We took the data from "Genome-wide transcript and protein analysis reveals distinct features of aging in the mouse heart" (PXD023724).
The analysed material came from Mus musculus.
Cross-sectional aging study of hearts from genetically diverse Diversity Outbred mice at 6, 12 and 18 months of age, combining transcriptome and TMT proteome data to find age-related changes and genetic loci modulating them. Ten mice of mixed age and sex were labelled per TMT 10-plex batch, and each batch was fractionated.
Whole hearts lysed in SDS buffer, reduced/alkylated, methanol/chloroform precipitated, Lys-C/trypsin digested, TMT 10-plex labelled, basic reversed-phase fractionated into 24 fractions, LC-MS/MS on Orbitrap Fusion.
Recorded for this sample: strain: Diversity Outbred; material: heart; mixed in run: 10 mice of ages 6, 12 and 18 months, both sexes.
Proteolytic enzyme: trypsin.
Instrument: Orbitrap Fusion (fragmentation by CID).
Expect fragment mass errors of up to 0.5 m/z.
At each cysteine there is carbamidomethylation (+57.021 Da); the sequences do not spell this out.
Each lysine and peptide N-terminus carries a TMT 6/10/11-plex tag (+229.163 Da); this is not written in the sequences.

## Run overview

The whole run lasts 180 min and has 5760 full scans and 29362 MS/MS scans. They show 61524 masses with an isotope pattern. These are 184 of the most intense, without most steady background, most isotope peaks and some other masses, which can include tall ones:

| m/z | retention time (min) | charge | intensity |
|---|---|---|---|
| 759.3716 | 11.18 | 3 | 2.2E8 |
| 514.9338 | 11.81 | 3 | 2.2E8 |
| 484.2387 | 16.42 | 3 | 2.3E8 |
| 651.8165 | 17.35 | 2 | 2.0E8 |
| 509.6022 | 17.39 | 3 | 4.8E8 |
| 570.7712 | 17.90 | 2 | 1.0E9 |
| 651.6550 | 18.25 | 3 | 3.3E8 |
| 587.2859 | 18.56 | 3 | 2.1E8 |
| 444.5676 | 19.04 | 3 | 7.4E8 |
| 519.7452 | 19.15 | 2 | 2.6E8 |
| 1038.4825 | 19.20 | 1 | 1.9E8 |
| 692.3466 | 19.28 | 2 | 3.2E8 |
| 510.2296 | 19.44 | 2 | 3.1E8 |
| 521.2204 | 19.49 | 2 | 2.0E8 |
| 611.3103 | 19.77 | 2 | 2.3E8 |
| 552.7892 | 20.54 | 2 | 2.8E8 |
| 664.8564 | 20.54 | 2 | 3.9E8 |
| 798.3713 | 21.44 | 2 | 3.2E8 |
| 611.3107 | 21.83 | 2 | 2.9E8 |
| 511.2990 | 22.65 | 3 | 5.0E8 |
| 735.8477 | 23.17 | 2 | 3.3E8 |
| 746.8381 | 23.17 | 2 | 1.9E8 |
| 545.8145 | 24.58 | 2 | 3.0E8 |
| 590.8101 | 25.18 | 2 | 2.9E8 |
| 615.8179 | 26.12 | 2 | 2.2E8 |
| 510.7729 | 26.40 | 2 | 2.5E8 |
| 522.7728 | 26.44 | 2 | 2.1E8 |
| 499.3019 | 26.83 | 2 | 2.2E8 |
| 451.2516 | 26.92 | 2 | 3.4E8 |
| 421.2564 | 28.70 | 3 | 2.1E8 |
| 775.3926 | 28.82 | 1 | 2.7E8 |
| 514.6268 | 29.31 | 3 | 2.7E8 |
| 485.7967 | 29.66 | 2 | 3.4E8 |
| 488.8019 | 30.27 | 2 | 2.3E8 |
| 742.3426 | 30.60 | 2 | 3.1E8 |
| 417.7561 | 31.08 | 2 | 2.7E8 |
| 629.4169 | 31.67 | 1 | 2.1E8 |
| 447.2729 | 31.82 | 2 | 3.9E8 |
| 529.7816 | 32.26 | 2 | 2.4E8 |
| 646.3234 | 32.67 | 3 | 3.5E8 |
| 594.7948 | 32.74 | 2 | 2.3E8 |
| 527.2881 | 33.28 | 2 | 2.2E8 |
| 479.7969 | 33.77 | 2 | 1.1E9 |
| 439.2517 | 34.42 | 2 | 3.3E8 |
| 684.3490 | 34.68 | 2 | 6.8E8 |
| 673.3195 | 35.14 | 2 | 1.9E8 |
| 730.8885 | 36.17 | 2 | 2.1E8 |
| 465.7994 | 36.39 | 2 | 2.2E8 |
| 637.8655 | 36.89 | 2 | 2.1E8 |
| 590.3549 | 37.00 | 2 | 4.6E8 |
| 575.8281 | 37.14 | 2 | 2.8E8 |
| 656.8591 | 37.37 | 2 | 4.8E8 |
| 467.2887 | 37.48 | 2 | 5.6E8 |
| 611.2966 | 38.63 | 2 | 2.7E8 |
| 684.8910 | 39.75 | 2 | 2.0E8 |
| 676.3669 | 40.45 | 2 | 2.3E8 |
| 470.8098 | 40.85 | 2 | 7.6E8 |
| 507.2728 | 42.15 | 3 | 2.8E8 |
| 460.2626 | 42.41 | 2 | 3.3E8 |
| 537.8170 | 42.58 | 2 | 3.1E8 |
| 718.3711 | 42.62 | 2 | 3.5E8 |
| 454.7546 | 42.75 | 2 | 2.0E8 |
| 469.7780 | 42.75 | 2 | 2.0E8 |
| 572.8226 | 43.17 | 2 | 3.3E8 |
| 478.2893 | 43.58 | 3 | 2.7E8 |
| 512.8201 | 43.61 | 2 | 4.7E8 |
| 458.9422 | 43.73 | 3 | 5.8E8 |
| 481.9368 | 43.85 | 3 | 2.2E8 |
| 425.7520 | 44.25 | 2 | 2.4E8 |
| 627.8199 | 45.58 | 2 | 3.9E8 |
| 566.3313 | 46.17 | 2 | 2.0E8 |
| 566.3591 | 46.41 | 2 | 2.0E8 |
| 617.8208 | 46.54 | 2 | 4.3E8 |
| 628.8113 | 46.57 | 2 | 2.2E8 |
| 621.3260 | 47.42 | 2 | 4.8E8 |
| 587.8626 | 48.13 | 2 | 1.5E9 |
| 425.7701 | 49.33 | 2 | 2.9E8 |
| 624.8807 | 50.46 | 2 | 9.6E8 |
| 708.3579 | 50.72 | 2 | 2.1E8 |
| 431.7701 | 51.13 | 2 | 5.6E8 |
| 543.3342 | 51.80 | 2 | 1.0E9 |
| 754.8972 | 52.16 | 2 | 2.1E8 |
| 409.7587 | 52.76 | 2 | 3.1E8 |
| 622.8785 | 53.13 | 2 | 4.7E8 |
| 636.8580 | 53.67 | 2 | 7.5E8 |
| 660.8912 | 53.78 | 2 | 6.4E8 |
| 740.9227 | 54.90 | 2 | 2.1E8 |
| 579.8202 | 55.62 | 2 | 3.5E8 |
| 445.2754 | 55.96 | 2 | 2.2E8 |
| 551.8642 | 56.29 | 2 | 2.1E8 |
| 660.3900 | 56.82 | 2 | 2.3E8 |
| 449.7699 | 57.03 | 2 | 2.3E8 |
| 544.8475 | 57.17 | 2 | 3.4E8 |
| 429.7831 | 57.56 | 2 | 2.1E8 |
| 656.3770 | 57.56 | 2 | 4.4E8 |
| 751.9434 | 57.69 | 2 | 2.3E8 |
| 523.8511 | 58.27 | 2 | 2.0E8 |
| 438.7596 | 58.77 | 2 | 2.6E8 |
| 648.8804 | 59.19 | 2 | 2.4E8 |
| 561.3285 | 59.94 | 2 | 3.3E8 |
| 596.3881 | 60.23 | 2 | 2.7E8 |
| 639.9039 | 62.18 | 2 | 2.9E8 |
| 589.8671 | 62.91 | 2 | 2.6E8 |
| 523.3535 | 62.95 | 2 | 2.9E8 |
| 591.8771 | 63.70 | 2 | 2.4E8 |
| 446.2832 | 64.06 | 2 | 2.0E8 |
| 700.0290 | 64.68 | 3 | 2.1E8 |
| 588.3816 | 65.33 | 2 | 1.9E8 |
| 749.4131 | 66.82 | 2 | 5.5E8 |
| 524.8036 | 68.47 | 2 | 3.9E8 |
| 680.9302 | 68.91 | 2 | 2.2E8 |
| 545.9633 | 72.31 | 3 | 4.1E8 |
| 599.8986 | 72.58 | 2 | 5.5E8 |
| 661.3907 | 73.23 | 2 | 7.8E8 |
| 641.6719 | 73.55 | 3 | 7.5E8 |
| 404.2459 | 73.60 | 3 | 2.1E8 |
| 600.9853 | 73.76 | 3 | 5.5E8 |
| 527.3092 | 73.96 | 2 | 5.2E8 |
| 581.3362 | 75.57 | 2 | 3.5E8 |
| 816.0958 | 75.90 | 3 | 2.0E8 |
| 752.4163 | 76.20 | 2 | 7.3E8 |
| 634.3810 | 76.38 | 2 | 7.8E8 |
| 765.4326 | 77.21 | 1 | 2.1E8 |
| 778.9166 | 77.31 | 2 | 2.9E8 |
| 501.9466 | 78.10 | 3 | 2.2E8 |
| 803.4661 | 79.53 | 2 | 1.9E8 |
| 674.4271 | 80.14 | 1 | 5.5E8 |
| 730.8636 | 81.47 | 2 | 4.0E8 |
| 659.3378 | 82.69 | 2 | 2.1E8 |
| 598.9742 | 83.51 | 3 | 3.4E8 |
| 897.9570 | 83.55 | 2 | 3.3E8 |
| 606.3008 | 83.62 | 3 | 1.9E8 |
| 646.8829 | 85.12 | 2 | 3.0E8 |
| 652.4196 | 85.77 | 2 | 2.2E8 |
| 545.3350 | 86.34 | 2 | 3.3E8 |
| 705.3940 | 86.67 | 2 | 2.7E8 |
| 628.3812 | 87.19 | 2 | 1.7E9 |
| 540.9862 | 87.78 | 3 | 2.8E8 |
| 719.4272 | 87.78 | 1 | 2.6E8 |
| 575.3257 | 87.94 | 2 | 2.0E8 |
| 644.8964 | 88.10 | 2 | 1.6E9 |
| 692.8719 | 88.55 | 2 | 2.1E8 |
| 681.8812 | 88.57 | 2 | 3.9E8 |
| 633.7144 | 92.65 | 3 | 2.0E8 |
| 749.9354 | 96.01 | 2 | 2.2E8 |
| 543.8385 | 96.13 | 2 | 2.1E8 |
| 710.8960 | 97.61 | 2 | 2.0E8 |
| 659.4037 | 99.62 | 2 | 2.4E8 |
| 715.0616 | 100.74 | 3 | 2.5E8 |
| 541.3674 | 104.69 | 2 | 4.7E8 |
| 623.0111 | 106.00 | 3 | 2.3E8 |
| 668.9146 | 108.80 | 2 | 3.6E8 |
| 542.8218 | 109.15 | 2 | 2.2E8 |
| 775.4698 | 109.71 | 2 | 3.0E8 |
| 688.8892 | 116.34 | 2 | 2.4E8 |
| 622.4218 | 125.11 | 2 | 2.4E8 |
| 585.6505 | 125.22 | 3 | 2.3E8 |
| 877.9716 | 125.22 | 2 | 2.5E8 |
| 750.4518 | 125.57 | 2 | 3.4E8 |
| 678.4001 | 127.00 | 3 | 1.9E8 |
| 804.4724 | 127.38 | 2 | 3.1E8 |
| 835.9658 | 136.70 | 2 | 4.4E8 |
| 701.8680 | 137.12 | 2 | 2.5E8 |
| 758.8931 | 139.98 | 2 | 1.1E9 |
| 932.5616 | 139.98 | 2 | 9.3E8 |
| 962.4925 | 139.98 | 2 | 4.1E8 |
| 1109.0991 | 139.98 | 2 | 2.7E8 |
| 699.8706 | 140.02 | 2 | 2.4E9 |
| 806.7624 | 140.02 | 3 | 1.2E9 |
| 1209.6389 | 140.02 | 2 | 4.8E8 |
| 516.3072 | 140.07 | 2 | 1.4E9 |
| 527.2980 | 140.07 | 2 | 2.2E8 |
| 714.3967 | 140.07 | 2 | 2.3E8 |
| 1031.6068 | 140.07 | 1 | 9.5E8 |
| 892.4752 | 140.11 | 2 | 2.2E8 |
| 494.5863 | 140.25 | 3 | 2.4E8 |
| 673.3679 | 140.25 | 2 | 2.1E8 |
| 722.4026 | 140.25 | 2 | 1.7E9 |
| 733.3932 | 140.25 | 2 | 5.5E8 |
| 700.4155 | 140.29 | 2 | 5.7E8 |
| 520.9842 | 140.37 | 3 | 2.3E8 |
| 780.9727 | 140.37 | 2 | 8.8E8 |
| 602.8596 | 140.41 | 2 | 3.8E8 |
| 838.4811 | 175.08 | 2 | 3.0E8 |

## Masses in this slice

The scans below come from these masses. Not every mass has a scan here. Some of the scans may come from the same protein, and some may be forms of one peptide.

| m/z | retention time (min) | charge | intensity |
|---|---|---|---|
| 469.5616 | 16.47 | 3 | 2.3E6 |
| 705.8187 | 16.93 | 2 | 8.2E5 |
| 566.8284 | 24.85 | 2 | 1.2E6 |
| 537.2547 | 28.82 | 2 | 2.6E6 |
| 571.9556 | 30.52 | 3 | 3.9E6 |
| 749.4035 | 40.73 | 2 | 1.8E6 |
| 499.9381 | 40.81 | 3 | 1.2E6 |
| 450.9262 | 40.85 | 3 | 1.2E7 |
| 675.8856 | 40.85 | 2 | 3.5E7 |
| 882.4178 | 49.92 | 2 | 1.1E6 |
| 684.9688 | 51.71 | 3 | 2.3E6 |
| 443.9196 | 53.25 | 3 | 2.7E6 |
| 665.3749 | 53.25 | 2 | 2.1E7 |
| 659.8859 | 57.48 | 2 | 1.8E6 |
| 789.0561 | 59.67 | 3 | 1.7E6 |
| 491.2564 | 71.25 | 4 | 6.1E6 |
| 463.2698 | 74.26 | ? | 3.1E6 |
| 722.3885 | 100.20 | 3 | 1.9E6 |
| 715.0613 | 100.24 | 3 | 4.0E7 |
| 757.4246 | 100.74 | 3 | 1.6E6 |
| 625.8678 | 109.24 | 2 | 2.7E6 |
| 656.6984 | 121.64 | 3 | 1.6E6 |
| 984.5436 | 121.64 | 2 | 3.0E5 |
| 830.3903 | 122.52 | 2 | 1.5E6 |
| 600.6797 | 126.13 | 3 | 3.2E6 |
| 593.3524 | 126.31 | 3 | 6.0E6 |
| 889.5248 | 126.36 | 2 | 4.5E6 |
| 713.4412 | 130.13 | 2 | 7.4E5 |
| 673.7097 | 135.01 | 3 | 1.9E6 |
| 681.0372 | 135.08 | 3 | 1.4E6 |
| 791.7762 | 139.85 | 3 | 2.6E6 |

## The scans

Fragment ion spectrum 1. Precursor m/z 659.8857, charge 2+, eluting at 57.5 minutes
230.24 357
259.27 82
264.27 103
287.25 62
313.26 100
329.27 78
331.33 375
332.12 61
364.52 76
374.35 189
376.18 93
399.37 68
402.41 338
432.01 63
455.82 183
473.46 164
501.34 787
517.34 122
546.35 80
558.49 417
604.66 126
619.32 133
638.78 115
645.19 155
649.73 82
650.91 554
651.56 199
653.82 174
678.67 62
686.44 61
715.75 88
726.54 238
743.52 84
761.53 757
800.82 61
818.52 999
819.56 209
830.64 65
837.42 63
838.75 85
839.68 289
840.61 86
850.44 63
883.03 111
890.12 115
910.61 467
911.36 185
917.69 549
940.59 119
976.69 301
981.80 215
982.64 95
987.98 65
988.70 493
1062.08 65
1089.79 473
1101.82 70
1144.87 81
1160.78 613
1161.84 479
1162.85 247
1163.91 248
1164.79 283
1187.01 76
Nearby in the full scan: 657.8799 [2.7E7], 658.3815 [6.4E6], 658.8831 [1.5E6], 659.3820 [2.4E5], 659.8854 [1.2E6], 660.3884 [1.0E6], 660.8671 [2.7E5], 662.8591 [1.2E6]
Candidate: TAVGPALAAYR (confidence 99%)
From: CCN family member 2 (Ccn2, P29268)
Assignments: y7 = 761.53 | y8 +G = 818.52 | y9 +V = 917.69 | y10 +A = 988.70 | b1 +T = 331.33 | b2 +A = 402.41 | b3 +V = 501.34 | b4 +G = 558.49 | b6 +PA = 726.54 | b7 +L = 839.68 | b8 +A = 910.61 | b9 +A = 981.80 | b10 +Y = 1144.87 | y7-H2O = 743.52 | a2 = 374.35 | a3 = 473.46 | precursor-H2O++ = 650.91 | y8 M+1 = 819.56 | b7 M+1 = 840.61 | b9 M+1 = 982.64

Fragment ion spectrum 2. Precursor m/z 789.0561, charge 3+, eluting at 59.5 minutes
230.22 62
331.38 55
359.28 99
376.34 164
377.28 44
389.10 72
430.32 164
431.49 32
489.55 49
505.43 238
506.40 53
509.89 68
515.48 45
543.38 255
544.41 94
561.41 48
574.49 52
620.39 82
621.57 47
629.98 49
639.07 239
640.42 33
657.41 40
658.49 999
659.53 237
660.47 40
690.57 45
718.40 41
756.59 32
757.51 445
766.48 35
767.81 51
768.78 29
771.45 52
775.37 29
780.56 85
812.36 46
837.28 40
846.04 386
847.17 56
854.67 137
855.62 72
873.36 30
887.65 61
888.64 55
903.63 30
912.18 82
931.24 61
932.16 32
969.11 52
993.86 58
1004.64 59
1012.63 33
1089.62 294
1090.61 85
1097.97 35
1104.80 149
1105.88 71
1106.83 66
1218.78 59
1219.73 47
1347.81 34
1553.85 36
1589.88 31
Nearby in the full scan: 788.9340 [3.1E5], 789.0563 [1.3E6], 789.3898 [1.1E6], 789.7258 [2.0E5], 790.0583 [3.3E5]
Candidate: EAIN[+0.9840]QGMDEELERDEK (confidence 85%) / EAINQ[+0.9840]GMDEELERDEK (confidence 10%)
From: Pyruvate dehydrogenase E1 component subunit beta, mitochondrial (Pdhb, Q9D051)
Assignments for the first candidate: y1 +K = 376.34 | y2 +E = 505.43 | y3 +D = 620.39 | y6++ +LER = 509.89 | y7++ +E = 574.49 | y8++ +E = 639.07 | y12++ = 854.67 | y13++ +N[+0.9840] = 912.18 | b1 +E = 359.28 | b2 +A = 430.32 | b3 +I = 543.38 | b4 +N[+0.9840] = 658.49 | b8 = 1089.62 | b12 = 1589.88 | b14++ +RD = 931.24 | y8-H2O++ = 629.98 | b4-H2O = 640.42 | a3 = 515.48 | y1 M+1 = 377.28 | b2 M+1 = 431.49 | y2 M+1 = 506.40 | b3 M+1 = 544.41 | b4 M+1 = 659.53 | b8 M+1 = 1090.61

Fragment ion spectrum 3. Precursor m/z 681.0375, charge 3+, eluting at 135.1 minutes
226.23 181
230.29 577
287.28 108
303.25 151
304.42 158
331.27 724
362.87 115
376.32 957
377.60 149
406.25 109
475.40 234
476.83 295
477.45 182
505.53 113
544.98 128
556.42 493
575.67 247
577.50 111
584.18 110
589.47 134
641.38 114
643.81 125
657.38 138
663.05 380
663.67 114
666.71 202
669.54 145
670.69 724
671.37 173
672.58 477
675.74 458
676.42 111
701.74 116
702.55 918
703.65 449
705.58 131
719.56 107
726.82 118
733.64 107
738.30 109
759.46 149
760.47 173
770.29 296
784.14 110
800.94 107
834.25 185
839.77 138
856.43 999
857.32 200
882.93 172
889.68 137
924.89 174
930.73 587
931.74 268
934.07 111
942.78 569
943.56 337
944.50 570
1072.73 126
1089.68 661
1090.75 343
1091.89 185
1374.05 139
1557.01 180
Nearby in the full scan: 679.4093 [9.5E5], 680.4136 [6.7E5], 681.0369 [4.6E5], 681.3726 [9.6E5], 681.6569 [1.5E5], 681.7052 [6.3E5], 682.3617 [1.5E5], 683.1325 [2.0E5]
Candidate: TPQISMSDIDLNVK, carrying a sodium ion in place of a proton (+21.982 Da) at an undetermined site (confidence 90%)
From: AHNAK nucleoprotein (Ahnak, E9Q616)
Assignments: y1 +K = 376.32 | y2 +V = 475.40 | y3 +N = 589.47 | y4 +L = 702.55 | y6++ +ID[+21.9819] = 476.83 | y9++ +MSD = 643.81 | y13++ = 856.43 | b1 +T = 331.27 | b3 +PQ = 556.42 | b4 +I = 669.54 | b8 = 1089.68 | b10++ +ID[+21.9819] = 670.69 | b11++ +L = 726.82 | b12++ +N = 784.14 | a1 = 303.25 | y4 M+1 = 703.65 | b8 M+1 = 1090.75

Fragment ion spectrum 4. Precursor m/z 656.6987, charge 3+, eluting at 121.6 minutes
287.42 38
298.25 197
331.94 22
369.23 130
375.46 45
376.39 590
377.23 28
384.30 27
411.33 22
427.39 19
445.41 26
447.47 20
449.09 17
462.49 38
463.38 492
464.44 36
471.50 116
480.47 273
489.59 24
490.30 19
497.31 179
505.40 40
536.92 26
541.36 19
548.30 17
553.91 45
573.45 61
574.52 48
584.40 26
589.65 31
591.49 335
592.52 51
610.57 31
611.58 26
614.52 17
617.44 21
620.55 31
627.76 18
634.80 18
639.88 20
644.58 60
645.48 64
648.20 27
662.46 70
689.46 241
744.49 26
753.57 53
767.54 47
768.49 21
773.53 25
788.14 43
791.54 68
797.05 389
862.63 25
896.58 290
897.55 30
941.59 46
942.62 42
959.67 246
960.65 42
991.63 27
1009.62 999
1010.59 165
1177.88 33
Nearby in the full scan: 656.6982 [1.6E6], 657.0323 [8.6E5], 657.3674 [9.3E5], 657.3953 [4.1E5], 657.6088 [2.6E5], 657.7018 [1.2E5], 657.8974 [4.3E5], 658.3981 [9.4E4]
Candidate: YGVAFELPAEAQSK (confidence 99%)
From: Pyruvate dehydrogenase E1 component subunit beta, mitochondrial (Pdhb, Q9D051)
Assignments: y1 +K = 376.39 | y2 +S = 463.38 | y3 +Q = 591.49 | y4 +A = 662.46 | y5 +E = 791.54 | y6 +A = 862.63 | y7 +P = 959.67 | y7++ = 480.47 | y8++ +L = 536.92 | b4 = 620.55 | b5 +F = 767.54 | b6 +E = 896.58 | b7 +L = 1009.62 | b7++ = 505.40 | b8++ +P = 553.91 | b9 +A = 1177.88 | b11++ +EA = 689.46 | b12++ +Q = 753.57 | b13++ +S = 797.05 | y2-H2O = 445.41 | y3-H2O = 573.45 | y4-H2O = 644.58 | y5-H2O = 773.53 | y7-H2O = 941.59 | y7-H2O++ = 471.50 | b7-H2O = 991.63 | b12-H2O++ = 744.49 | y1 M+1 = 377.23 | y2 M+1 = 464.44 | y3 M+1 = 592.52 | b5 M+1 = 768.49 | b6 M+1 = 897.55 | y7 M+1 = 960.65 | b7 M+1 = 1010.59

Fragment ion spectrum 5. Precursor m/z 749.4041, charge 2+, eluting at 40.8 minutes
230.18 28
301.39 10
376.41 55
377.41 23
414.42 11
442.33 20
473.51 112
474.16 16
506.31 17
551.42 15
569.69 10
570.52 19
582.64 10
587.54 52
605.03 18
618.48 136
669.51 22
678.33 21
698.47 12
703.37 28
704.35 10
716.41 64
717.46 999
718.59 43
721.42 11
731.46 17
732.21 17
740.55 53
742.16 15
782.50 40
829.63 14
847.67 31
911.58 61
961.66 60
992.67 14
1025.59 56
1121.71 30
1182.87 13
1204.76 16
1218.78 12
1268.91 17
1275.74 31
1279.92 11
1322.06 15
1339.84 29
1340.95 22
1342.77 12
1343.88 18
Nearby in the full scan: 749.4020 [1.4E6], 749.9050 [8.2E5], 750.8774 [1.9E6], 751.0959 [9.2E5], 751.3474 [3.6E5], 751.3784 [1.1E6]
Candidate: M[+15.9949]EYLENPK (confidence 99%)
From: Cytochrome c, somatic (Cycs, P62897) (or a close relative)
Assignments: y1 +K = 376.41 | y2 +P = 473.51 | y3 +N = 587.54 | y4 +E = 716.41 | y7 +EYL = 1121.71 | b3 +M[+15.9949]EY = 669.51 | b4 +L = 782.50 | b5 +E = 911.58 | b6 +N = 1025.59 | precursor-H2O++ = 740.55

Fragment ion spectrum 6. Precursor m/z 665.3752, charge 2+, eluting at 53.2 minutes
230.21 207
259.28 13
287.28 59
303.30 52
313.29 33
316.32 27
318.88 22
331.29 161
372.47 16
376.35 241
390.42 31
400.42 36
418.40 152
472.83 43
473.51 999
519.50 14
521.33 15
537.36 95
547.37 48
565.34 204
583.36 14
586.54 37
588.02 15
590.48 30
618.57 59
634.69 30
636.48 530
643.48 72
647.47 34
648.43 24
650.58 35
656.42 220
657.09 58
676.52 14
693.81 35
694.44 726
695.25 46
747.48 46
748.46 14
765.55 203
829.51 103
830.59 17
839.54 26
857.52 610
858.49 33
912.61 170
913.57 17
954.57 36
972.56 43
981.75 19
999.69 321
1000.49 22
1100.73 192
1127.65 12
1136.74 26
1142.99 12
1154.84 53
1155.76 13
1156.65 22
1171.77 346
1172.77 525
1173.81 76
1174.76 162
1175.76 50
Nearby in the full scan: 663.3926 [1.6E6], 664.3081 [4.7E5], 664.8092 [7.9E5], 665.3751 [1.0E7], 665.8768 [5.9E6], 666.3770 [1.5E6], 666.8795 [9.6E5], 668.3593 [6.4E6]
Candidate: TSFEYPK (confidence 99%)
From: Beta-2-glycoprotein 1 (Apoh, Q01339)
Assignments: y1 +K = 376.35 | y2 +P = 473.51 | y3 +Y = 636.48 | y4 +E = 765.55 | y5 +F = 912.61 | y6 +S = 999.69 | b1 +T = 331.29 | b2 +S = 418.40 | b3 +F = 565.34 | b4 +E = 694.44 | b5 +Y = 857.52 | b6 +P = 954.57 | y4-H2O = 747.48 | b2-H2O = 400.42 | b3-H2O = 547.37 | b5-H2O = 839.54 | a1 = 303.30 | a2 = 390.42 | a3 = 537.36 | a5 = 829.51 | precursor-H2O++ = 656.42 | b4 M+1 = 695.25 | b5 M+1 = 858.49 | y5 M+1 = 913.57

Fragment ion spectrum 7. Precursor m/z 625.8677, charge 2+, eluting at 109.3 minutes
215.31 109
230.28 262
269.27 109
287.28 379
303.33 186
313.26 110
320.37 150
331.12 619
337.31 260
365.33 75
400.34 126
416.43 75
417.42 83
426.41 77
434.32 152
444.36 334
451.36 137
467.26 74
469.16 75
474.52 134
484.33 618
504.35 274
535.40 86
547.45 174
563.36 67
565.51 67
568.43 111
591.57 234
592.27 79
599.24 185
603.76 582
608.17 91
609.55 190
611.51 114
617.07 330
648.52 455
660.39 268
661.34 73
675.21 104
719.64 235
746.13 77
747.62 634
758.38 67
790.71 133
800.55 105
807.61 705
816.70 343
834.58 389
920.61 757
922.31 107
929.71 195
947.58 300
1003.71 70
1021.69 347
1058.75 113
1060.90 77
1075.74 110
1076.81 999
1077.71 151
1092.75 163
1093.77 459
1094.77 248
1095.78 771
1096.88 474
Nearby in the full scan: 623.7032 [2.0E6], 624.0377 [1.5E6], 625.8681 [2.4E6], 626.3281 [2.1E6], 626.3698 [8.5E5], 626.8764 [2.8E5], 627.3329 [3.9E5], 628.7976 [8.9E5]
Candidate: TIFGVSLER (confidence 99%)
From: Arylamine N-acetyltransferase 2 (Nat2, P50295)
Assignments: y3 +LER = 417.42 | y4 +S = 504.35 | y5 +V = 603.76 | y6 +G = 660.39 | y7 +F = 807.61 | y8 +I = 920.61 | b2 +TI = 444.36 | b3 +F = 591.57 | b4 +G = 648.52 | b5 +V = 747.62 | b6 +S = 834.58 | b7 +L = 947.58 | b8 +E = 1076.81 | y3-NH3 = 400.34 | b2-H2O = 426.41 | b7-H2O = 929.71 | b8-H2O = 1058.75 | a1 = 303.33 | a2 = 416.43 | a3 = 563.36 | b1 or y6++ = 331.12 | precursor-H2O++ = 617.07 | y6 M+1 = 661.34 | b8 M+1 = 1077.71

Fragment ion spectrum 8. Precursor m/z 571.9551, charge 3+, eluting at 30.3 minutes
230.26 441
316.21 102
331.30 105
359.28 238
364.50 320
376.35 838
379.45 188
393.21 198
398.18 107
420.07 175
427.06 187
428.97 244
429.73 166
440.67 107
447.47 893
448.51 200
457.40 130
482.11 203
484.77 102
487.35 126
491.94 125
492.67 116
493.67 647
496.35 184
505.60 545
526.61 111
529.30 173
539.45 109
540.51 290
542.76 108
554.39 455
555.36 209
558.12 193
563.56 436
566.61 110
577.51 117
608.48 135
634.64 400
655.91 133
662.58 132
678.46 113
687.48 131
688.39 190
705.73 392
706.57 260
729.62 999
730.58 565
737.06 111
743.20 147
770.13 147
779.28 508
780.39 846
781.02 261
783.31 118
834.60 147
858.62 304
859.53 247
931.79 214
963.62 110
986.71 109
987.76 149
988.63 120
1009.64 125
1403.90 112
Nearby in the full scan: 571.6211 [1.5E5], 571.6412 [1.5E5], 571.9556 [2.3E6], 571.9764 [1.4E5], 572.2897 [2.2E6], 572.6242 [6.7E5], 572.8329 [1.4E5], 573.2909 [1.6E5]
Candidate: EQLEEEEEAK with a sodium ion in place of a proton (+21.982 Da); the site is not settled (confidence 90%)
From: Myosin-9 (Myh9, Q8VDD5)
Assignments: y1 +K = 376.35 | y2 +A = 447.47 | y4 +EE = 705.73 | y5++ +E[+21.9819] = 428.97 | y6++ +E = 493.67 | y7++ +E = 558.12 | y9++ +QL = 678.46 | b1 +E = 359.28 | b2 +Q = 487.35 | b4 +LE = 729.62 | b5 +E = 858.62 | b6 +E[+21.9819] = 1009.64 | b6++ = 505.60 | b8++ +EE = 634.64 | y4-H2O = 687.48 | b6-H2O++ = 496.35 | a1 = 331.30 | y2 M+1 = 448.51 | b4 M+1 = 730.58

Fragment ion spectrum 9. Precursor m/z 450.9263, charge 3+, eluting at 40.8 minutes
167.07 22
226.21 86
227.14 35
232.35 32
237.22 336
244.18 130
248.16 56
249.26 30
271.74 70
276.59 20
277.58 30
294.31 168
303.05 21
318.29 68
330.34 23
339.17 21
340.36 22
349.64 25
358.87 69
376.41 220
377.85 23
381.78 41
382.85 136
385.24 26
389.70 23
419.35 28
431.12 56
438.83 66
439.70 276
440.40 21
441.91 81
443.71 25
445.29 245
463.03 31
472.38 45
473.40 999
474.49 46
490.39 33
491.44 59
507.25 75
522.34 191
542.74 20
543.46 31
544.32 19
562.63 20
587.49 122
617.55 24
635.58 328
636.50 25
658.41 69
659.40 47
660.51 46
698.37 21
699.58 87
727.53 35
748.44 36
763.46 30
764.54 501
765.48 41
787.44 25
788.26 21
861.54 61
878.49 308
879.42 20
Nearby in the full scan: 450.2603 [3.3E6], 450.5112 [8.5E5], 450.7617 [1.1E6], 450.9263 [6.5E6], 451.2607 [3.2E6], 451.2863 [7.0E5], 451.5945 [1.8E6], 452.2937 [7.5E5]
Against scan 5, this peptide measures about 147.04 Da lighter. The peaks in common include scan 5's y1, y2 and y3. Moved by the same mass: that scan's b3 to 522.34 (b2 here), b4 to 635.58 (b3 here), b5 to 764.54 (b4 here), b6 to 878.49 (b5 here).
Candidate: EYLENPK (confidence 99%)
From: Cytochrome c, somatic (Cycs, P62897) (or a close relative)
Assignments: y1 +K = 376.41 | y2 +P = 473.40 | y2++ = 237.22 | y3 +N = 587.49 | y3++ = 294.31 | y4++ +E = 358.87 | b2 +EY = 522.34 | b3 +L = 635.58 | b4 +E = 764.54 | b4++ = 382.85 | b5 +N = 878.49 | b5++ = 439.70 | precursor-H2O+++ = 445.29 | y2 M+1 = 474.49 | b3 M+1 = 636.50 | b4 M+1 = 765.48 | b5 M+1 = 879.42

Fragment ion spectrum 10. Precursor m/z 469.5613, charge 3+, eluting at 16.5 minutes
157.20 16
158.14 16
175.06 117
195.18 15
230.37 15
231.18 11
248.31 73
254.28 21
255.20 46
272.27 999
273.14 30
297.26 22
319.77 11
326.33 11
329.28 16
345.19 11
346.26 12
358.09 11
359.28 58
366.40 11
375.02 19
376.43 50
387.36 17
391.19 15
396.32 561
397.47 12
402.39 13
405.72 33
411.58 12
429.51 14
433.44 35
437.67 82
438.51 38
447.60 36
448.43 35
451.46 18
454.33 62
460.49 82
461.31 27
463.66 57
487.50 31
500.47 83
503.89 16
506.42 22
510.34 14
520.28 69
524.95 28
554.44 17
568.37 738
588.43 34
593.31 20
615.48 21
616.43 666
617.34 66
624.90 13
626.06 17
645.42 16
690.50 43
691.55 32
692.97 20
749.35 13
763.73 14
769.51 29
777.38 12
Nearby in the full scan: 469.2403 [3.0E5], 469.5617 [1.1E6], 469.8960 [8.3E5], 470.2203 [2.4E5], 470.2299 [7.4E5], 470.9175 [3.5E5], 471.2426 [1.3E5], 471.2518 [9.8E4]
Candidate: EAGEPGDVEPR and a sodium ion in place of a proton (+21.982 Da), position not fixed by the fragments (confidence 90%)
From: Ras GTPase-activating protein-binding protein 1 (G3bp1, P97855)
Assignments: y1 +R = 175.06 | y2 +P = 272.27 | y4 +VE = 500.47 | y7++ +PGD[+21.9819] = 396.32 | y8++ +E = 460.49 | y10++ +AG = 524.95 | b1 +E = 359.28 | b3 +AG = 487.50 | b4 +E = 616.43 | b7++ +PGD[+21.9819] = 454.33 | b9++ +VE = 568.37 | y2-H2O = 254.28 | y2-NH3 = 255.20 | b4 M+1 = 617.34

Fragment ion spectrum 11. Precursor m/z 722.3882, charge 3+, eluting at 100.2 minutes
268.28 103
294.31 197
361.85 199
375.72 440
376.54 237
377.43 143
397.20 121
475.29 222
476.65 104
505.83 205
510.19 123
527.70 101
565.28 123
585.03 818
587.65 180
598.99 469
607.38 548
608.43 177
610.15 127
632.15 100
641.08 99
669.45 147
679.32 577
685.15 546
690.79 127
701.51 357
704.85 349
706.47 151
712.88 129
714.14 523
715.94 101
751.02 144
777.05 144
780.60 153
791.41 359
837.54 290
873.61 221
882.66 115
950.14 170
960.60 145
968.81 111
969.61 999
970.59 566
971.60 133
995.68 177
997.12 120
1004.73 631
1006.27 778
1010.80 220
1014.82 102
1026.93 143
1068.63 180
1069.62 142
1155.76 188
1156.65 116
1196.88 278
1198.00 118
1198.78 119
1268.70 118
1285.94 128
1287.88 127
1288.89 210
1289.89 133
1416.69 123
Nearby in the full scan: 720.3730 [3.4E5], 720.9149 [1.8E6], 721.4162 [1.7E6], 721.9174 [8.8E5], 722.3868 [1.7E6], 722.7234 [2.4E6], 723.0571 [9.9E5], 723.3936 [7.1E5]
Candidate: KYPYWPHQPIENL and a sodium ion in place of a proton (+21.982 Da), position not fixed by the fragments (confidence 90%)
From: ATP synthase peripheral stalk subunit d, mitochondrial (Atp5pd, Q9DCX2)
Assignments: y3 +E[+21.9819]NL = 397.20 | y5 +PI = 607.38 | y8 +PHQ = 969.61 | y9 +W = 1155.76 | b1 +K = 587.65 | b1++ = 294.31 | b2++ +Y = 375.72 | b4 +PY = 1010.80 | b5 +W = 1196.88 | b5++ = 598.99 | b11++ = 960.60 | y5 M+1 = 608.43 | y8 M+1 = 970.59 | y9 M+1 = 1156.65 | b5 M+1 = 1198.00

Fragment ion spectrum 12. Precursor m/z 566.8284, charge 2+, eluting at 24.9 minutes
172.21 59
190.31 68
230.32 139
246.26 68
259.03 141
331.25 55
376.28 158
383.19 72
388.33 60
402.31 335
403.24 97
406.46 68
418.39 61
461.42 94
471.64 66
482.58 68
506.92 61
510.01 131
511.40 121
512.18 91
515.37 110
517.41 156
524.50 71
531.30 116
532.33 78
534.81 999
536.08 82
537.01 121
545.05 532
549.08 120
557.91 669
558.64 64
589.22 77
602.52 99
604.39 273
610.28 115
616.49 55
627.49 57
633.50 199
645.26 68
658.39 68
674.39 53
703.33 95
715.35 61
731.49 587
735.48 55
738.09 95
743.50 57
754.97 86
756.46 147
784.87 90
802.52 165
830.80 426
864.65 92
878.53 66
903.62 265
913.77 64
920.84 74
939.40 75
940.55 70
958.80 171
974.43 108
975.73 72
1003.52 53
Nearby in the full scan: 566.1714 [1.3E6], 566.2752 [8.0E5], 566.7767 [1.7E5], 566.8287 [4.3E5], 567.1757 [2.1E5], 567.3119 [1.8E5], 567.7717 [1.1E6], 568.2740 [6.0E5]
Candidate: TSALEVQR (confidence 95%)
From: Myosin light chain kinase family, member 4 (Mylk4, A0A5F8MPR5)
Assignments: y3 +VQR = 402.31 | y4 +E = 531.30 | y6 +AL = 715.35 | y7 +S = 802.52 | b1 +T = 331.25 | b2 +S = 418.39 | b4 +AL = 602.52 | b5 +E = 731.49 | b6 +V = 830.80 | b7 +Q = 958.80 | y5-NH3 = 627.49 | a3 = 461.42 | precursor-H2O++ = 557.91 | y3 M+1 = 403.24

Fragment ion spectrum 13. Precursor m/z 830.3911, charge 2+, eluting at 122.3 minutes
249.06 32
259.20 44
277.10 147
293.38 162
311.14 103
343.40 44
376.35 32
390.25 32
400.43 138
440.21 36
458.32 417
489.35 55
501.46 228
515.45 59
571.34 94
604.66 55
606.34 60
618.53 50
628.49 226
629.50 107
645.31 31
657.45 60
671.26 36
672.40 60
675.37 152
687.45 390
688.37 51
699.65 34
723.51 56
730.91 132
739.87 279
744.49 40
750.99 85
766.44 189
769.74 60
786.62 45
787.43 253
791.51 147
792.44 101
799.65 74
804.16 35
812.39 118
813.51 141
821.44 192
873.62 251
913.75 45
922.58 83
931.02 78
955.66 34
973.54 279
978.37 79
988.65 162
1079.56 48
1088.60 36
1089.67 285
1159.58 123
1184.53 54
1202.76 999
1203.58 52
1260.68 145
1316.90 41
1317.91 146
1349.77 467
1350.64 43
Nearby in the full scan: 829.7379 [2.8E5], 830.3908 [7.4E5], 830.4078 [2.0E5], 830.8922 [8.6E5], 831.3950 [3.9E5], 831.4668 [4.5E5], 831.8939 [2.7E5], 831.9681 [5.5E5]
Candidate: GITWGEDTLM[+15.9949]EY (confidence 99%)
From: Cytochrome c, somatic (Cycs, P62897)
Assignments: y2 +EY = 311.14 | y3 +M[+15.9949] = 458.32 | y4 +L = 571.34 | y5 +T = 672.40 | y6 +D = 787.43 | y8 +GE = 973.54 | y9 +W = 1159.58 | y10 +T = 1260.68 | b2 +GI = 400.43 | b3 +T = 501.46 | b4 +W = 687.45 | b5 +G = 744.49 | b6 +E = 873.62 | b7 +D = 988.65 | b8 +T = 1089.67 | b9 +L = 1202.76 | b10 +M[+15.9949] = 1349.77 | y3-H2O = 440.21 | a1 = 259.20 | precursor-H2O++ = 821.44 | b4 M+1 = 688.37 | b9 M+1 = 1203.58 | b10 M+1 = 1350.64

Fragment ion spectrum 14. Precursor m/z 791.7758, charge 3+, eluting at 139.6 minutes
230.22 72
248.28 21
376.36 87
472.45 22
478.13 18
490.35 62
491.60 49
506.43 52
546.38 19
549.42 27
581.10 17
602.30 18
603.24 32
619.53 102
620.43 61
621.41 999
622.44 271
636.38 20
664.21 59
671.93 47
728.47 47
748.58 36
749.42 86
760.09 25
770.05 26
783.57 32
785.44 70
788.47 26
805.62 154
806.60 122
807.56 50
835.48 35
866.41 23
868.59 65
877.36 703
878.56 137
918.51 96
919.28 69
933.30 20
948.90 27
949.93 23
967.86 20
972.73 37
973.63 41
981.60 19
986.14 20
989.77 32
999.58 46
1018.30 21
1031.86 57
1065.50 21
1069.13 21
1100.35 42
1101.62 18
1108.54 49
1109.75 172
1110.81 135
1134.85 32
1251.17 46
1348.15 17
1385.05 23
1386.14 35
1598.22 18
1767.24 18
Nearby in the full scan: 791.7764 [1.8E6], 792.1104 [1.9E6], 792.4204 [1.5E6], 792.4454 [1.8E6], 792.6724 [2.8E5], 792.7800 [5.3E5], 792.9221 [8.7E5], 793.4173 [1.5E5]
Candidate: FEDVRLPANALLGEENK (confidence 99%)
From: Long-chain specific acyl-CoA dehydrogenase, mitochondrial (Acadl, P51174)
Assignments: y1 +K = 376.36 | y2 +N = 490.35 | y3 +E = 619.53 | y4 +E = 748.58 | y5 +G = 805.62 | y6 +L = 918.51 | y7 +L = 1031.86 | y11 = 1385.05 | y12++ +L = 749.42 | y14++ +VR = 877.36 | b2 +FE = 506.43 | b3 +D = 621.41 | b6 +VRL = 989.77 | b10++ = 671.93 | b11++ +L = 728.47 | y2-H2O = 472.45 | y5-NH3 = 788.47 | b6-NH3 = 972.73 | b3 M+1 = 622.44

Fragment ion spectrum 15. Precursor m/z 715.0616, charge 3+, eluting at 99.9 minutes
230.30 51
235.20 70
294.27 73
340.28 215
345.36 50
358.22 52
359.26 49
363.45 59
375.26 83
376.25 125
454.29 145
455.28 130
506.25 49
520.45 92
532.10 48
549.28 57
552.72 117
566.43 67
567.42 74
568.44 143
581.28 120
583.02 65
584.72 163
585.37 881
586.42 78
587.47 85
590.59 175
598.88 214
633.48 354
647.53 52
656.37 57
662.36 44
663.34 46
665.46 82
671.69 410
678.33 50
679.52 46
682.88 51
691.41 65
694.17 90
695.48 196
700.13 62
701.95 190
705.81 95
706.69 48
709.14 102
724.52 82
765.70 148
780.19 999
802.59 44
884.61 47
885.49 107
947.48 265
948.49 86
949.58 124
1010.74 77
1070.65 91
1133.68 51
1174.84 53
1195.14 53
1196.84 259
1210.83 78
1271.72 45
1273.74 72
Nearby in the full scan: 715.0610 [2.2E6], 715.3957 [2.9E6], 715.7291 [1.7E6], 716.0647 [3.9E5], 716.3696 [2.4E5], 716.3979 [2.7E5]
Compared with scan 11, the neutral mass is about 21.98 Da lighter. Shared peaks include that scan's b1, b1++, b4, b5 and b5++. Moved by the same mass, divided by the ion's charge: that scan's b11++ to 949.58, y3 to 375.26, y5 to 585.37, y8 to 947.48, y9 to 1133.68.
Candidate: KYPYWPHQPIENL (confidence 99%)
From: ATP synthase peripheral stalk subunit d, mitochondrial (Atp5pd, Q9DCX2)
Assignments: y3 +ENL = 375.26 | y5 +PI = 585.37 | y8 +PHQ = 947.48 | y9 +W = 1133.68 | b1 +K = 587.47 | b1++ = 294.27 | b4 +YPY = 1010.74 | b5 +W = 1196.84 | b5++ = 598.88 | b6++ +P = 647.53 | b8++ +HQ = 780.19 | b8+++ = 520.45 | b9+++ +P = 552.72 | b10++ +I = 885.49 | b10+++ = 590.59 | b11++ +E = 949.58 | b11+++ = 633.48 | b12+++ +N = 671.69 | y3-NH3 = 358.22 | y5-NH3 = 568.44 | precursor-H2O+++ = 709.14 | y5 M+1 = 586.42 | y8 M+1 = 948.49

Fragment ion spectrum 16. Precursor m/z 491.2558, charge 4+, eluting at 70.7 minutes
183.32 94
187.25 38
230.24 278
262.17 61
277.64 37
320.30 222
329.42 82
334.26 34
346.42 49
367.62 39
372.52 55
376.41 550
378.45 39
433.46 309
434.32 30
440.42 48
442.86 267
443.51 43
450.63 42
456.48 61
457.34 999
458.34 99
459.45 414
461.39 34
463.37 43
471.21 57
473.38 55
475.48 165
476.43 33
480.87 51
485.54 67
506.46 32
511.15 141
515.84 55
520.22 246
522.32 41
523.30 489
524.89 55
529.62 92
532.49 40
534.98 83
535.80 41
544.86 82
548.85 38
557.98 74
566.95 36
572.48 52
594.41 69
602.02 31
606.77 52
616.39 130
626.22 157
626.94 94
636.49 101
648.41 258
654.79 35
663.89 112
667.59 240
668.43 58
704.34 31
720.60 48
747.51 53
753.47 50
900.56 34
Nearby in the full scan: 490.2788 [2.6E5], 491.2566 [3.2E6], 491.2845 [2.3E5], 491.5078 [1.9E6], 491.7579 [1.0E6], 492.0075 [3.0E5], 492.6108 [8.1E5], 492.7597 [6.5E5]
Candidate: VQPIYGGTNEIM[+15.9949]K plus a calcium ion in place of two protons (+37.947 Da), site not determined (confidence 90%)
From: Long-chain specific acyl-CoA dehydrogenase, mitochondrial (Acadl, P51174)
Assignments: y1 +K = 376.41 | y3 +IM[+15.9949] = 636.49 | y5++ +NE[+37.9469] = 459.45 | y8++ +GGT = 566.95 | y9++ +Y = 648.41 | y11++ +PI = 753.47 | b1 +V = 329.42 | b2 +Q = 457.34 | b4 +PI = 667.59 | b10++ = 663.89 | y2 or b8++ = 523.30 | b2 M+1 = 458.34 | b4 M+1 = 668.43

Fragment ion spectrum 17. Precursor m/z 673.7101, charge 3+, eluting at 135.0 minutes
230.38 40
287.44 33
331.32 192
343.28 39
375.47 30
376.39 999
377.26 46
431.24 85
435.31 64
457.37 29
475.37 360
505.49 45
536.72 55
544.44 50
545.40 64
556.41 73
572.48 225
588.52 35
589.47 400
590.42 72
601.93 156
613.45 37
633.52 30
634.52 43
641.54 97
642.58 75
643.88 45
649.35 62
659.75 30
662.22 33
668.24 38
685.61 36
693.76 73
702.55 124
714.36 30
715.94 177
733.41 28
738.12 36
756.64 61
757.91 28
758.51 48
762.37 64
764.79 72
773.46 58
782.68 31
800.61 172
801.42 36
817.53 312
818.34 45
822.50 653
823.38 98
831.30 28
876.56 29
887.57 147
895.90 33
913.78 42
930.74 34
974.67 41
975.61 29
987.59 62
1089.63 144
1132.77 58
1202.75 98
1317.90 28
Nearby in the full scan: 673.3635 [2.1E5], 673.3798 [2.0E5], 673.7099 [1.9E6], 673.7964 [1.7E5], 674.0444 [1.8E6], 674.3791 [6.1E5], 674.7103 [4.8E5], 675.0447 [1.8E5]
Against scan 3, this peptide measures about 21.98 Da lighter. The peaks in common include that scan's b1, b3, b8, y1, y2, y3 and y4. Moved by the same mass, divided by the ion's charge: scan 3's b11++ to 715.94.
Candidate: TPQISMSDIDLNVK (confidence 99%)
From: AHNAK nucleoprotein (Ahnak, E9Q616)
Assignments: y1 +K = 376.39 | y2 +V = 475.37 | y3 +N = 589.47 | y4 +L = 702.55 | y5 +D = 817.53 | y6 +I = 930.74 | y8 +SD = 1132.77 | b1 +T = 331.32 | b3 +PQ = 556.41 | b5 +IS = 756.64 | b6 +M = 887.57 | b7 +S = 974.67 | b8 +D = 1089.63 | b8++ = 545.40 | b9 +I = 1202.75 | b9++ = 601.93 | b11++ +DL = 715.94 | b13++ +NV = 822.50 | y2-H2O = 457.37 | y3-NH3 = 572.48 | y4-NH3 = 685.61 | y5-NH3 = 800.61 | a4 = 641.54 | y1 M+1 = 377.26 | y3 M+1 = 590.42 | y5-NH3 M+1 = 801.42 | y5 M+1 = 818.34 | b7 M+1 = 975.61

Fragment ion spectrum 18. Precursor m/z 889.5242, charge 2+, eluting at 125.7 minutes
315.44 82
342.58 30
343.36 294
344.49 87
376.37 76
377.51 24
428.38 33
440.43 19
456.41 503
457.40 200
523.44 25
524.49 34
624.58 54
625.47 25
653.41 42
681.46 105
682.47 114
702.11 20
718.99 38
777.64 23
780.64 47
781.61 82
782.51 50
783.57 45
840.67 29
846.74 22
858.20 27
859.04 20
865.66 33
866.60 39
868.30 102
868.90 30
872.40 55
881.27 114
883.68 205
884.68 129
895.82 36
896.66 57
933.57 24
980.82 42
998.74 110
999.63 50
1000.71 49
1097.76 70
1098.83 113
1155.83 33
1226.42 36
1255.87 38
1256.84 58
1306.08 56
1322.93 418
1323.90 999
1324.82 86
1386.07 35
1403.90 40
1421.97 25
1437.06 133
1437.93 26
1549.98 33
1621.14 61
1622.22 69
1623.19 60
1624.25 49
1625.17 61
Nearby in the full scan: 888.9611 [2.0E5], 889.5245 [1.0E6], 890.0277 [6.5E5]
Candidate: LLPQVDTTGTFK (confidence 99%)
From: Long-chain fatty acid transport protein 1 (Slc27a1, Q60714)
Assignments: y1 +K = 376.37 | y2 +F = 523.44 | y3 +T = 624.58 | y5 +TG = 782.51 | y6 +T = 883.68 | y7 +D = 998.74 | y10 +PQV = 1322.93 | b1 +L = 343.36 | b2 +L = 456.41 | b5 +PQV = 780.64 | b10 = 1255.87 | y6-H2O = 865.66 | y6-NH3 = 866.60 | a1 = 315.44 | a2 = 428.38 | y4 or b4 = 681.46 | y1 M+1 = 377.51 | b2 M+1 = 457.40 | y3 M+1 = 625.47 | y6 M+1 = 884.68 | y7 M+1 = 999.63

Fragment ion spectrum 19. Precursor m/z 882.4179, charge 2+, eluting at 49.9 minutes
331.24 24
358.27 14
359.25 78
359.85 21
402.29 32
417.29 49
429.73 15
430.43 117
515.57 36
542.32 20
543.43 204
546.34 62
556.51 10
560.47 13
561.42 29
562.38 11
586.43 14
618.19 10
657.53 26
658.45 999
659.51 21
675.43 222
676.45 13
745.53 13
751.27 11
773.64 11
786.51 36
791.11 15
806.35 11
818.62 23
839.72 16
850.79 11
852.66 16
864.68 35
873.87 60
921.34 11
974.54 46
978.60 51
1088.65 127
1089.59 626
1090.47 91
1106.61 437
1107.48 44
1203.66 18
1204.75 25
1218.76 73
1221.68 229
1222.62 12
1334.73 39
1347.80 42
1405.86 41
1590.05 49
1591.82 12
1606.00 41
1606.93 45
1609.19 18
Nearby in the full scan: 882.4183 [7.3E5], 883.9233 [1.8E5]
Compared with scan 2, the neutral mass is about 601.33 Da lighter. The peaks in common include that scan's b1, b2, b3, b4, b8 and b12.
Candidate: EAIN[+0.9840]QGMDEELER (confidence 90%) / EAINQ[+0.9840]GMDEELER (confidence 5%)
From: Pyruvate dehydrogenase E1 component subunit beta, mitochondrial (Pdhb, Q9D051)
Assignments for the first candidate: y3 +LER = 417.29 | y4 +E = 546.34 | y5 +E = 675.43 | y8 +GMD = 978.60 | y9 +Q = 1106.61 | y10 +N[+0.9840] = 1221.68 | y11 +I = 1334.73 | y12 +A = 1405.86 | b1 +E = 359.25 | b2 +A = 430.43 | b3 +I = 543.43 | b4 +N[+0.9840] = 658.45 | b5 +Q = 786.51 | b7 +GM = 974.54 | b8 +D = 1089.59 | b9 +E = 1218.76 | b10 +E = 1347.80 | b12 +LE = 1590.05 | y5-H2O = 657.53 | y9-H2O = 1088.65 | y10-NH3 = 1204.75 | a1 = 331.24 | a2 = 402.29 | a3 = 515.57 | b4 M+1 = 659.51 | y5 M+1 = 676.45 | b8 M+1 = 1090.47 | y9 M+1 = 1107.48 | y10 M+1 = 1222.62

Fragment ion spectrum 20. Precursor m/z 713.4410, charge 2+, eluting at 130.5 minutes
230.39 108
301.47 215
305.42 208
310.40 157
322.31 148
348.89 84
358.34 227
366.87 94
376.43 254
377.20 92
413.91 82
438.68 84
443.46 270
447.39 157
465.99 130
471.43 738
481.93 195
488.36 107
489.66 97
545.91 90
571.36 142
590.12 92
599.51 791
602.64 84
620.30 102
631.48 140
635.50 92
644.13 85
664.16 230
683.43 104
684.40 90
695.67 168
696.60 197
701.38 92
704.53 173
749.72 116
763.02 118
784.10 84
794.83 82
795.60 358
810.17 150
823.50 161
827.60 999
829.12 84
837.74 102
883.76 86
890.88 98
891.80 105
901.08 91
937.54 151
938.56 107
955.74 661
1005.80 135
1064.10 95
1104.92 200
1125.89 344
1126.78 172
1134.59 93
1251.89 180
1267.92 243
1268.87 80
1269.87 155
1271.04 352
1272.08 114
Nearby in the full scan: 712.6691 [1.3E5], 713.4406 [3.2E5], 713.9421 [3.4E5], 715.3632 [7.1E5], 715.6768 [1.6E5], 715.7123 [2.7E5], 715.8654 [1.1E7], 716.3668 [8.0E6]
Candidate: AGLQPVPIVFR (confidence 99%)
From: Pyruvate dehydrogenase E1 component subunit beta, mitochondrial (Pdhb, Q9D051)
Assignments: y2 +FR = 322.31 | y5 +PIV = 631.48 | y7 +PV = 827.60 | y8 +Q = 955.74 | y10 +GL = 1125.89 | b1 +A = 301.47 | b2 +G = 358.34 | b3 +L = 471.43 | b4 +Q = 599.51 | b5 +P = 696.60 | b6 +V = 795.60 | b8 +PI = 1005.80 | b9 +V = 1104.92 | b10 +F = 1251.89 | a3 = 443.46 | precursor-H2O++ = 704.53 | y10 M+1 = 1126.78

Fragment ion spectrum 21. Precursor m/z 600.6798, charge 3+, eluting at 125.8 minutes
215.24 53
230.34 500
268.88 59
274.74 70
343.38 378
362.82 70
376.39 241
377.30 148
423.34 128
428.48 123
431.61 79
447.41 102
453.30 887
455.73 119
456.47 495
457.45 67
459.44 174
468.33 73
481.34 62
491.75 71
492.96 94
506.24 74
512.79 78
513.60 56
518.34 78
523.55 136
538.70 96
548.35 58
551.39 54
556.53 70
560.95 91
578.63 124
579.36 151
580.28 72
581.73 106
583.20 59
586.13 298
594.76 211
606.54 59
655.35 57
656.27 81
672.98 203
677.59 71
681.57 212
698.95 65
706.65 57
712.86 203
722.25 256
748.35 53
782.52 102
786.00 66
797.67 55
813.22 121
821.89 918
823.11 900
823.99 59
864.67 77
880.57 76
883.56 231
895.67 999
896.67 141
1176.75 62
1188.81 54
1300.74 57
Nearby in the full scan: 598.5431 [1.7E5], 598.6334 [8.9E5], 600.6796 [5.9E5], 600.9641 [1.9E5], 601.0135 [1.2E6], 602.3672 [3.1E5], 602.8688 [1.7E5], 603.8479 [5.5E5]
Compared with scan 18, this peptide measures about 21.98 Da heavier. Recurring here: scan 18's b1, b2, y1, y2, y5 and y6.
Candidate: LLPQVDTTGTFK plus a sodium ion in place of a proton (+21.982 Da), site not determined (confidence 90%)
From: Long-chain fatty acid transport protein 1 (Slc27a1, Q60714)
Assignments: y1 +K = 376.39 | y2 +F = 523.55 | y5 +TGT = 782.52 | y6 +T = 883.56 | y10++ = 672.98 | b1 +L = 343.38 | b2 +L = 456.47 | b6++ = 459.44 | b9 +TTG = 1176.75 | b11++ +TF = 712.86 | y3-H2O = 606.54 | a2 = 428.48 | y4 or b4 = 681.57 | precursor-H2O+++ = 594.76 | b2 M+1 = 457.45

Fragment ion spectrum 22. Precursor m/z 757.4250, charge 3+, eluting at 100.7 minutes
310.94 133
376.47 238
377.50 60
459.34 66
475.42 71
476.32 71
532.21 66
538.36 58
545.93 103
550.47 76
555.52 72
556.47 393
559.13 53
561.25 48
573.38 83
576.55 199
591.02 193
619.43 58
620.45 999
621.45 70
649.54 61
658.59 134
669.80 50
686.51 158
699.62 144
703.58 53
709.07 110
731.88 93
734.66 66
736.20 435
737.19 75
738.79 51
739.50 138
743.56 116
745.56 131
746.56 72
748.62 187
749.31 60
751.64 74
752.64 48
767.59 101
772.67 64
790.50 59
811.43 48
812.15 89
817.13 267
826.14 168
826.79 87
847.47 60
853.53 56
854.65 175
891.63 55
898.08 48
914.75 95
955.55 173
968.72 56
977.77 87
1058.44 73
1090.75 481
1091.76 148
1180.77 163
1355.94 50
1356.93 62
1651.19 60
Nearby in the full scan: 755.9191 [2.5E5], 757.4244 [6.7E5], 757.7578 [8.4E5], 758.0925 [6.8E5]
Candidate: YRDTVLLPQTSFPM[+15.9949]K (confidence 99%)
From: Isoleucine--tRNA ligase, mitochondrial (Iars2, Q8BIJ6)
Assignments: y1 +K = 376.47 | y3 +PM[+15.9949] = 620.45 | y3++ = 310.94 | y4 +F = 767.59 | y5 +S = 854.65 | y6 +T = 955.55 | y8 +PQ = 1180.77 | y8++ = 591.02 | b6 = 977.77 | b7 +L = 1090.75 | b7++ = 545.93 | b9++ +PQ = 658.59 | b10++ +T = 709.07 | b12 +SF = 1651.19 | b12++ = 826.14 | b9-H2O++ = 649.54 | b11-H2O++ = 743.56 | b12-H2O++ = 817.13 | precursor-H2O+++ = 751.64 | y1 M+1 = 377.50 | y3 M+1 = 621.45 | b7 M+1 = 1091.76

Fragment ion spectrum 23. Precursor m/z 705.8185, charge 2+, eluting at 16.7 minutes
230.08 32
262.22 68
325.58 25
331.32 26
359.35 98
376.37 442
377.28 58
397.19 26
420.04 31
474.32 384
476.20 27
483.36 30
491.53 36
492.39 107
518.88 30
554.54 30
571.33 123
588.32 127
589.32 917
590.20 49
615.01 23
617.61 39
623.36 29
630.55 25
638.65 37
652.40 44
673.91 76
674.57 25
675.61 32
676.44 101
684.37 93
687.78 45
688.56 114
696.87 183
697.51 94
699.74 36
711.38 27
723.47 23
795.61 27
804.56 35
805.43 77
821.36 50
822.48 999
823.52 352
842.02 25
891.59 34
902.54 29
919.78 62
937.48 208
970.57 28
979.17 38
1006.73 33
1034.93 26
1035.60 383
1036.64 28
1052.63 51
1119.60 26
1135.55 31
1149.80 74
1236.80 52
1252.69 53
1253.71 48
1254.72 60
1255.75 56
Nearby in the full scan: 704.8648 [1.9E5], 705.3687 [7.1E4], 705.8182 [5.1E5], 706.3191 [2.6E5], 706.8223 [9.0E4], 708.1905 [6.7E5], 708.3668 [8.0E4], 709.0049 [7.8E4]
Candidate: EDN[+0.9840]SFPDNSR (confidence 95%)
From: Microtubule-associated protein (Map4, A0A0G2JFH2)
Assignments: y2 +SR = 262.22 | y3 +N = 376.37 | y5 +PD = 588.32 | y7 +SF = 822.48 | y8 +N[+0.9840] = 937.48 | y9 +D = 1052.63 | b1 +E = 359.35 | b2 +D = 474.32 | b3 +N[+0.9840] = 589.32 | b4 +S = 676.44 | b7 +FPD = 1035.60 | y7-H2O = 804.56 | b6-H2O = 902.54 | a1 = 331.32 | b3-H2O or y5-NH3 = 571.33 | precursor-H2O++ = 696.87 | y3 M+1 = 377.28 | b3 M+1 = 590.20 | b7 M+1 = 1036.64

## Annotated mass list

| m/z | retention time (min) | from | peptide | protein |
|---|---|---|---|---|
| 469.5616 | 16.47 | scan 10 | EAGEPGDVEPR plus a sodium ion in place of a proton (+21.982 Da), site not determined | G3bp1 |
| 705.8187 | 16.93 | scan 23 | EDN[+0.9840]SFPDNSR | Map4 |
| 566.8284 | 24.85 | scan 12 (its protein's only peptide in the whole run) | TSALEVQR | Mylk4 (rests on one peptide) |
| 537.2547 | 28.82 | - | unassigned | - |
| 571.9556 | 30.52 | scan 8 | EQLEEEEEAK with a sodium ion in place of a proton (+21.982 Da); the site is not settled | Myh9 |
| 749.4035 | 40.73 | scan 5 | M[+15.9949]EYLENPK | Cycs (or a close relative) |
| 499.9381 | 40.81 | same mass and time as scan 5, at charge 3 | M[+15.9949]EYLENPK | Cycs (or a close relative) |
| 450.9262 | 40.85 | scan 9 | EYLENPK | Cycs (or a close relative) |
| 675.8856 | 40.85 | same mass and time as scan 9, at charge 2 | EYLENPK | Cycs (or a close relative) |
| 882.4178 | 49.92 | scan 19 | EAIN[+0.9840]QGMDEELER (site uncertain) | Pdhb |
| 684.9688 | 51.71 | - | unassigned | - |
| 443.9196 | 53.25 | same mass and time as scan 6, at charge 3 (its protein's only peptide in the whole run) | TSFEYPK | Apoh (rests on one peptide) |
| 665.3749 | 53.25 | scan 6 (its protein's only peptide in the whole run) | TSFEYPK | Apoh (rests on one peptide) |
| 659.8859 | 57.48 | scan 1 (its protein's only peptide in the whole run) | TAVGPALAAYR | Ccn2 (rests on one peptide) |
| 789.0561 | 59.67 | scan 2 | EAIN[+0.9840]QGMDEELERDEK (site uncertain) | Pdhb |
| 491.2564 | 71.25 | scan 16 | VQPIYGGTNEIM[+15.9949]K + a calcium ion in place of two protons (+37.947 Da) (site open) | Acadl |
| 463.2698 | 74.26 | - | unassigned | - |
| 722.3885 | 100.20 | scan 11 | KYPYWPHQPIENL with a sodium ion in place of a proton (+21.982 Da) (unlocalised) | Atp5pd |
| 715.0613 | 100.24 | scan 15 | KYPYWPHQPIENL | Atp5pd |
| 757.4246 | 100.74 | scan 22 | YRDTVLLPQTSFPM[+15.9949]K | Iars2 |
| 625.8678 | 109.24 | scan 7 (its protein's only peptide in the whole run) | TIFGVSLER | Nat2 (rests on one peptide) |
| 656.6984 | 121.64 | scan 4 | YGVAFELPAEAQSK | Pdhb |
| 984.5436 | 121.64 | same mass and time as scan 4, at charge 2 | YGVAFELPAEAQSK | Pdhb |
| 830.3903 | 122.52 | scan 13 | GITWGEDTLM[+15.9949]EY | Cycs |
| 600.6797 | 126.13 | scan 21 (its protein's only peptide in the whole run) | LLPQVDTTGTFK with a sodium ion in place of a proton (+21.982 Da); the site is not settled | Slc27a1 (rests on one peptide) |
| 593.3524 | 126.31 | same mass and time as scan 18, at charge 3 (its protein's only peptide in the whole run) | LLPQVDTTGTFK | Slc27a1 (rests on one peptide) |
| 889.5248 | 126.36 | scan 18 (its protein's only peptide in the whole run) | LLPQVDTTGTFK | Slc27a1 (rests on one peptide) |
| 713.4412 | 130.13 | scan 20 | AGLQPVPIVFR | Pdhb |
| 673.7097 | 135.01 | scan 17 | TPQISMSDIDLNVK | Ahnak |
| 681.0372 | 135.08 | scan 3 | TPQISMSDIDLNVK + a sodium ion in place of a proton (+21.982 Da) (site open) | Ahnak |
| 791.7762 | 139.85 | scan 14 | FEDVRLPANALLGEENK | Acadl |

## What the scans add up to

- Scans 2, 4, 19 and 20: 4 peptides of Pyruvate dehydrogenase E1 component subunit beta, mitochondrial (Pdhb, Q9D051). These scans cover residues 37-52, 135-145 and 206-219 of its 359 residues.
- Scans 5, 9 and 13: 3 peptides of Cytochrome c, somatic (Cycs, P62897). These scans cover residues 57-73 of its 105 residues. 2 of the peptides could also come from a close relative.
- Scans 14 and 16: 2 peptides of Long-chain specific acyl-CoA dehydrogenase, mitochondrial (Acadl, P51174). These scans cover residues 263-279 and 407-419 of its 430 residues.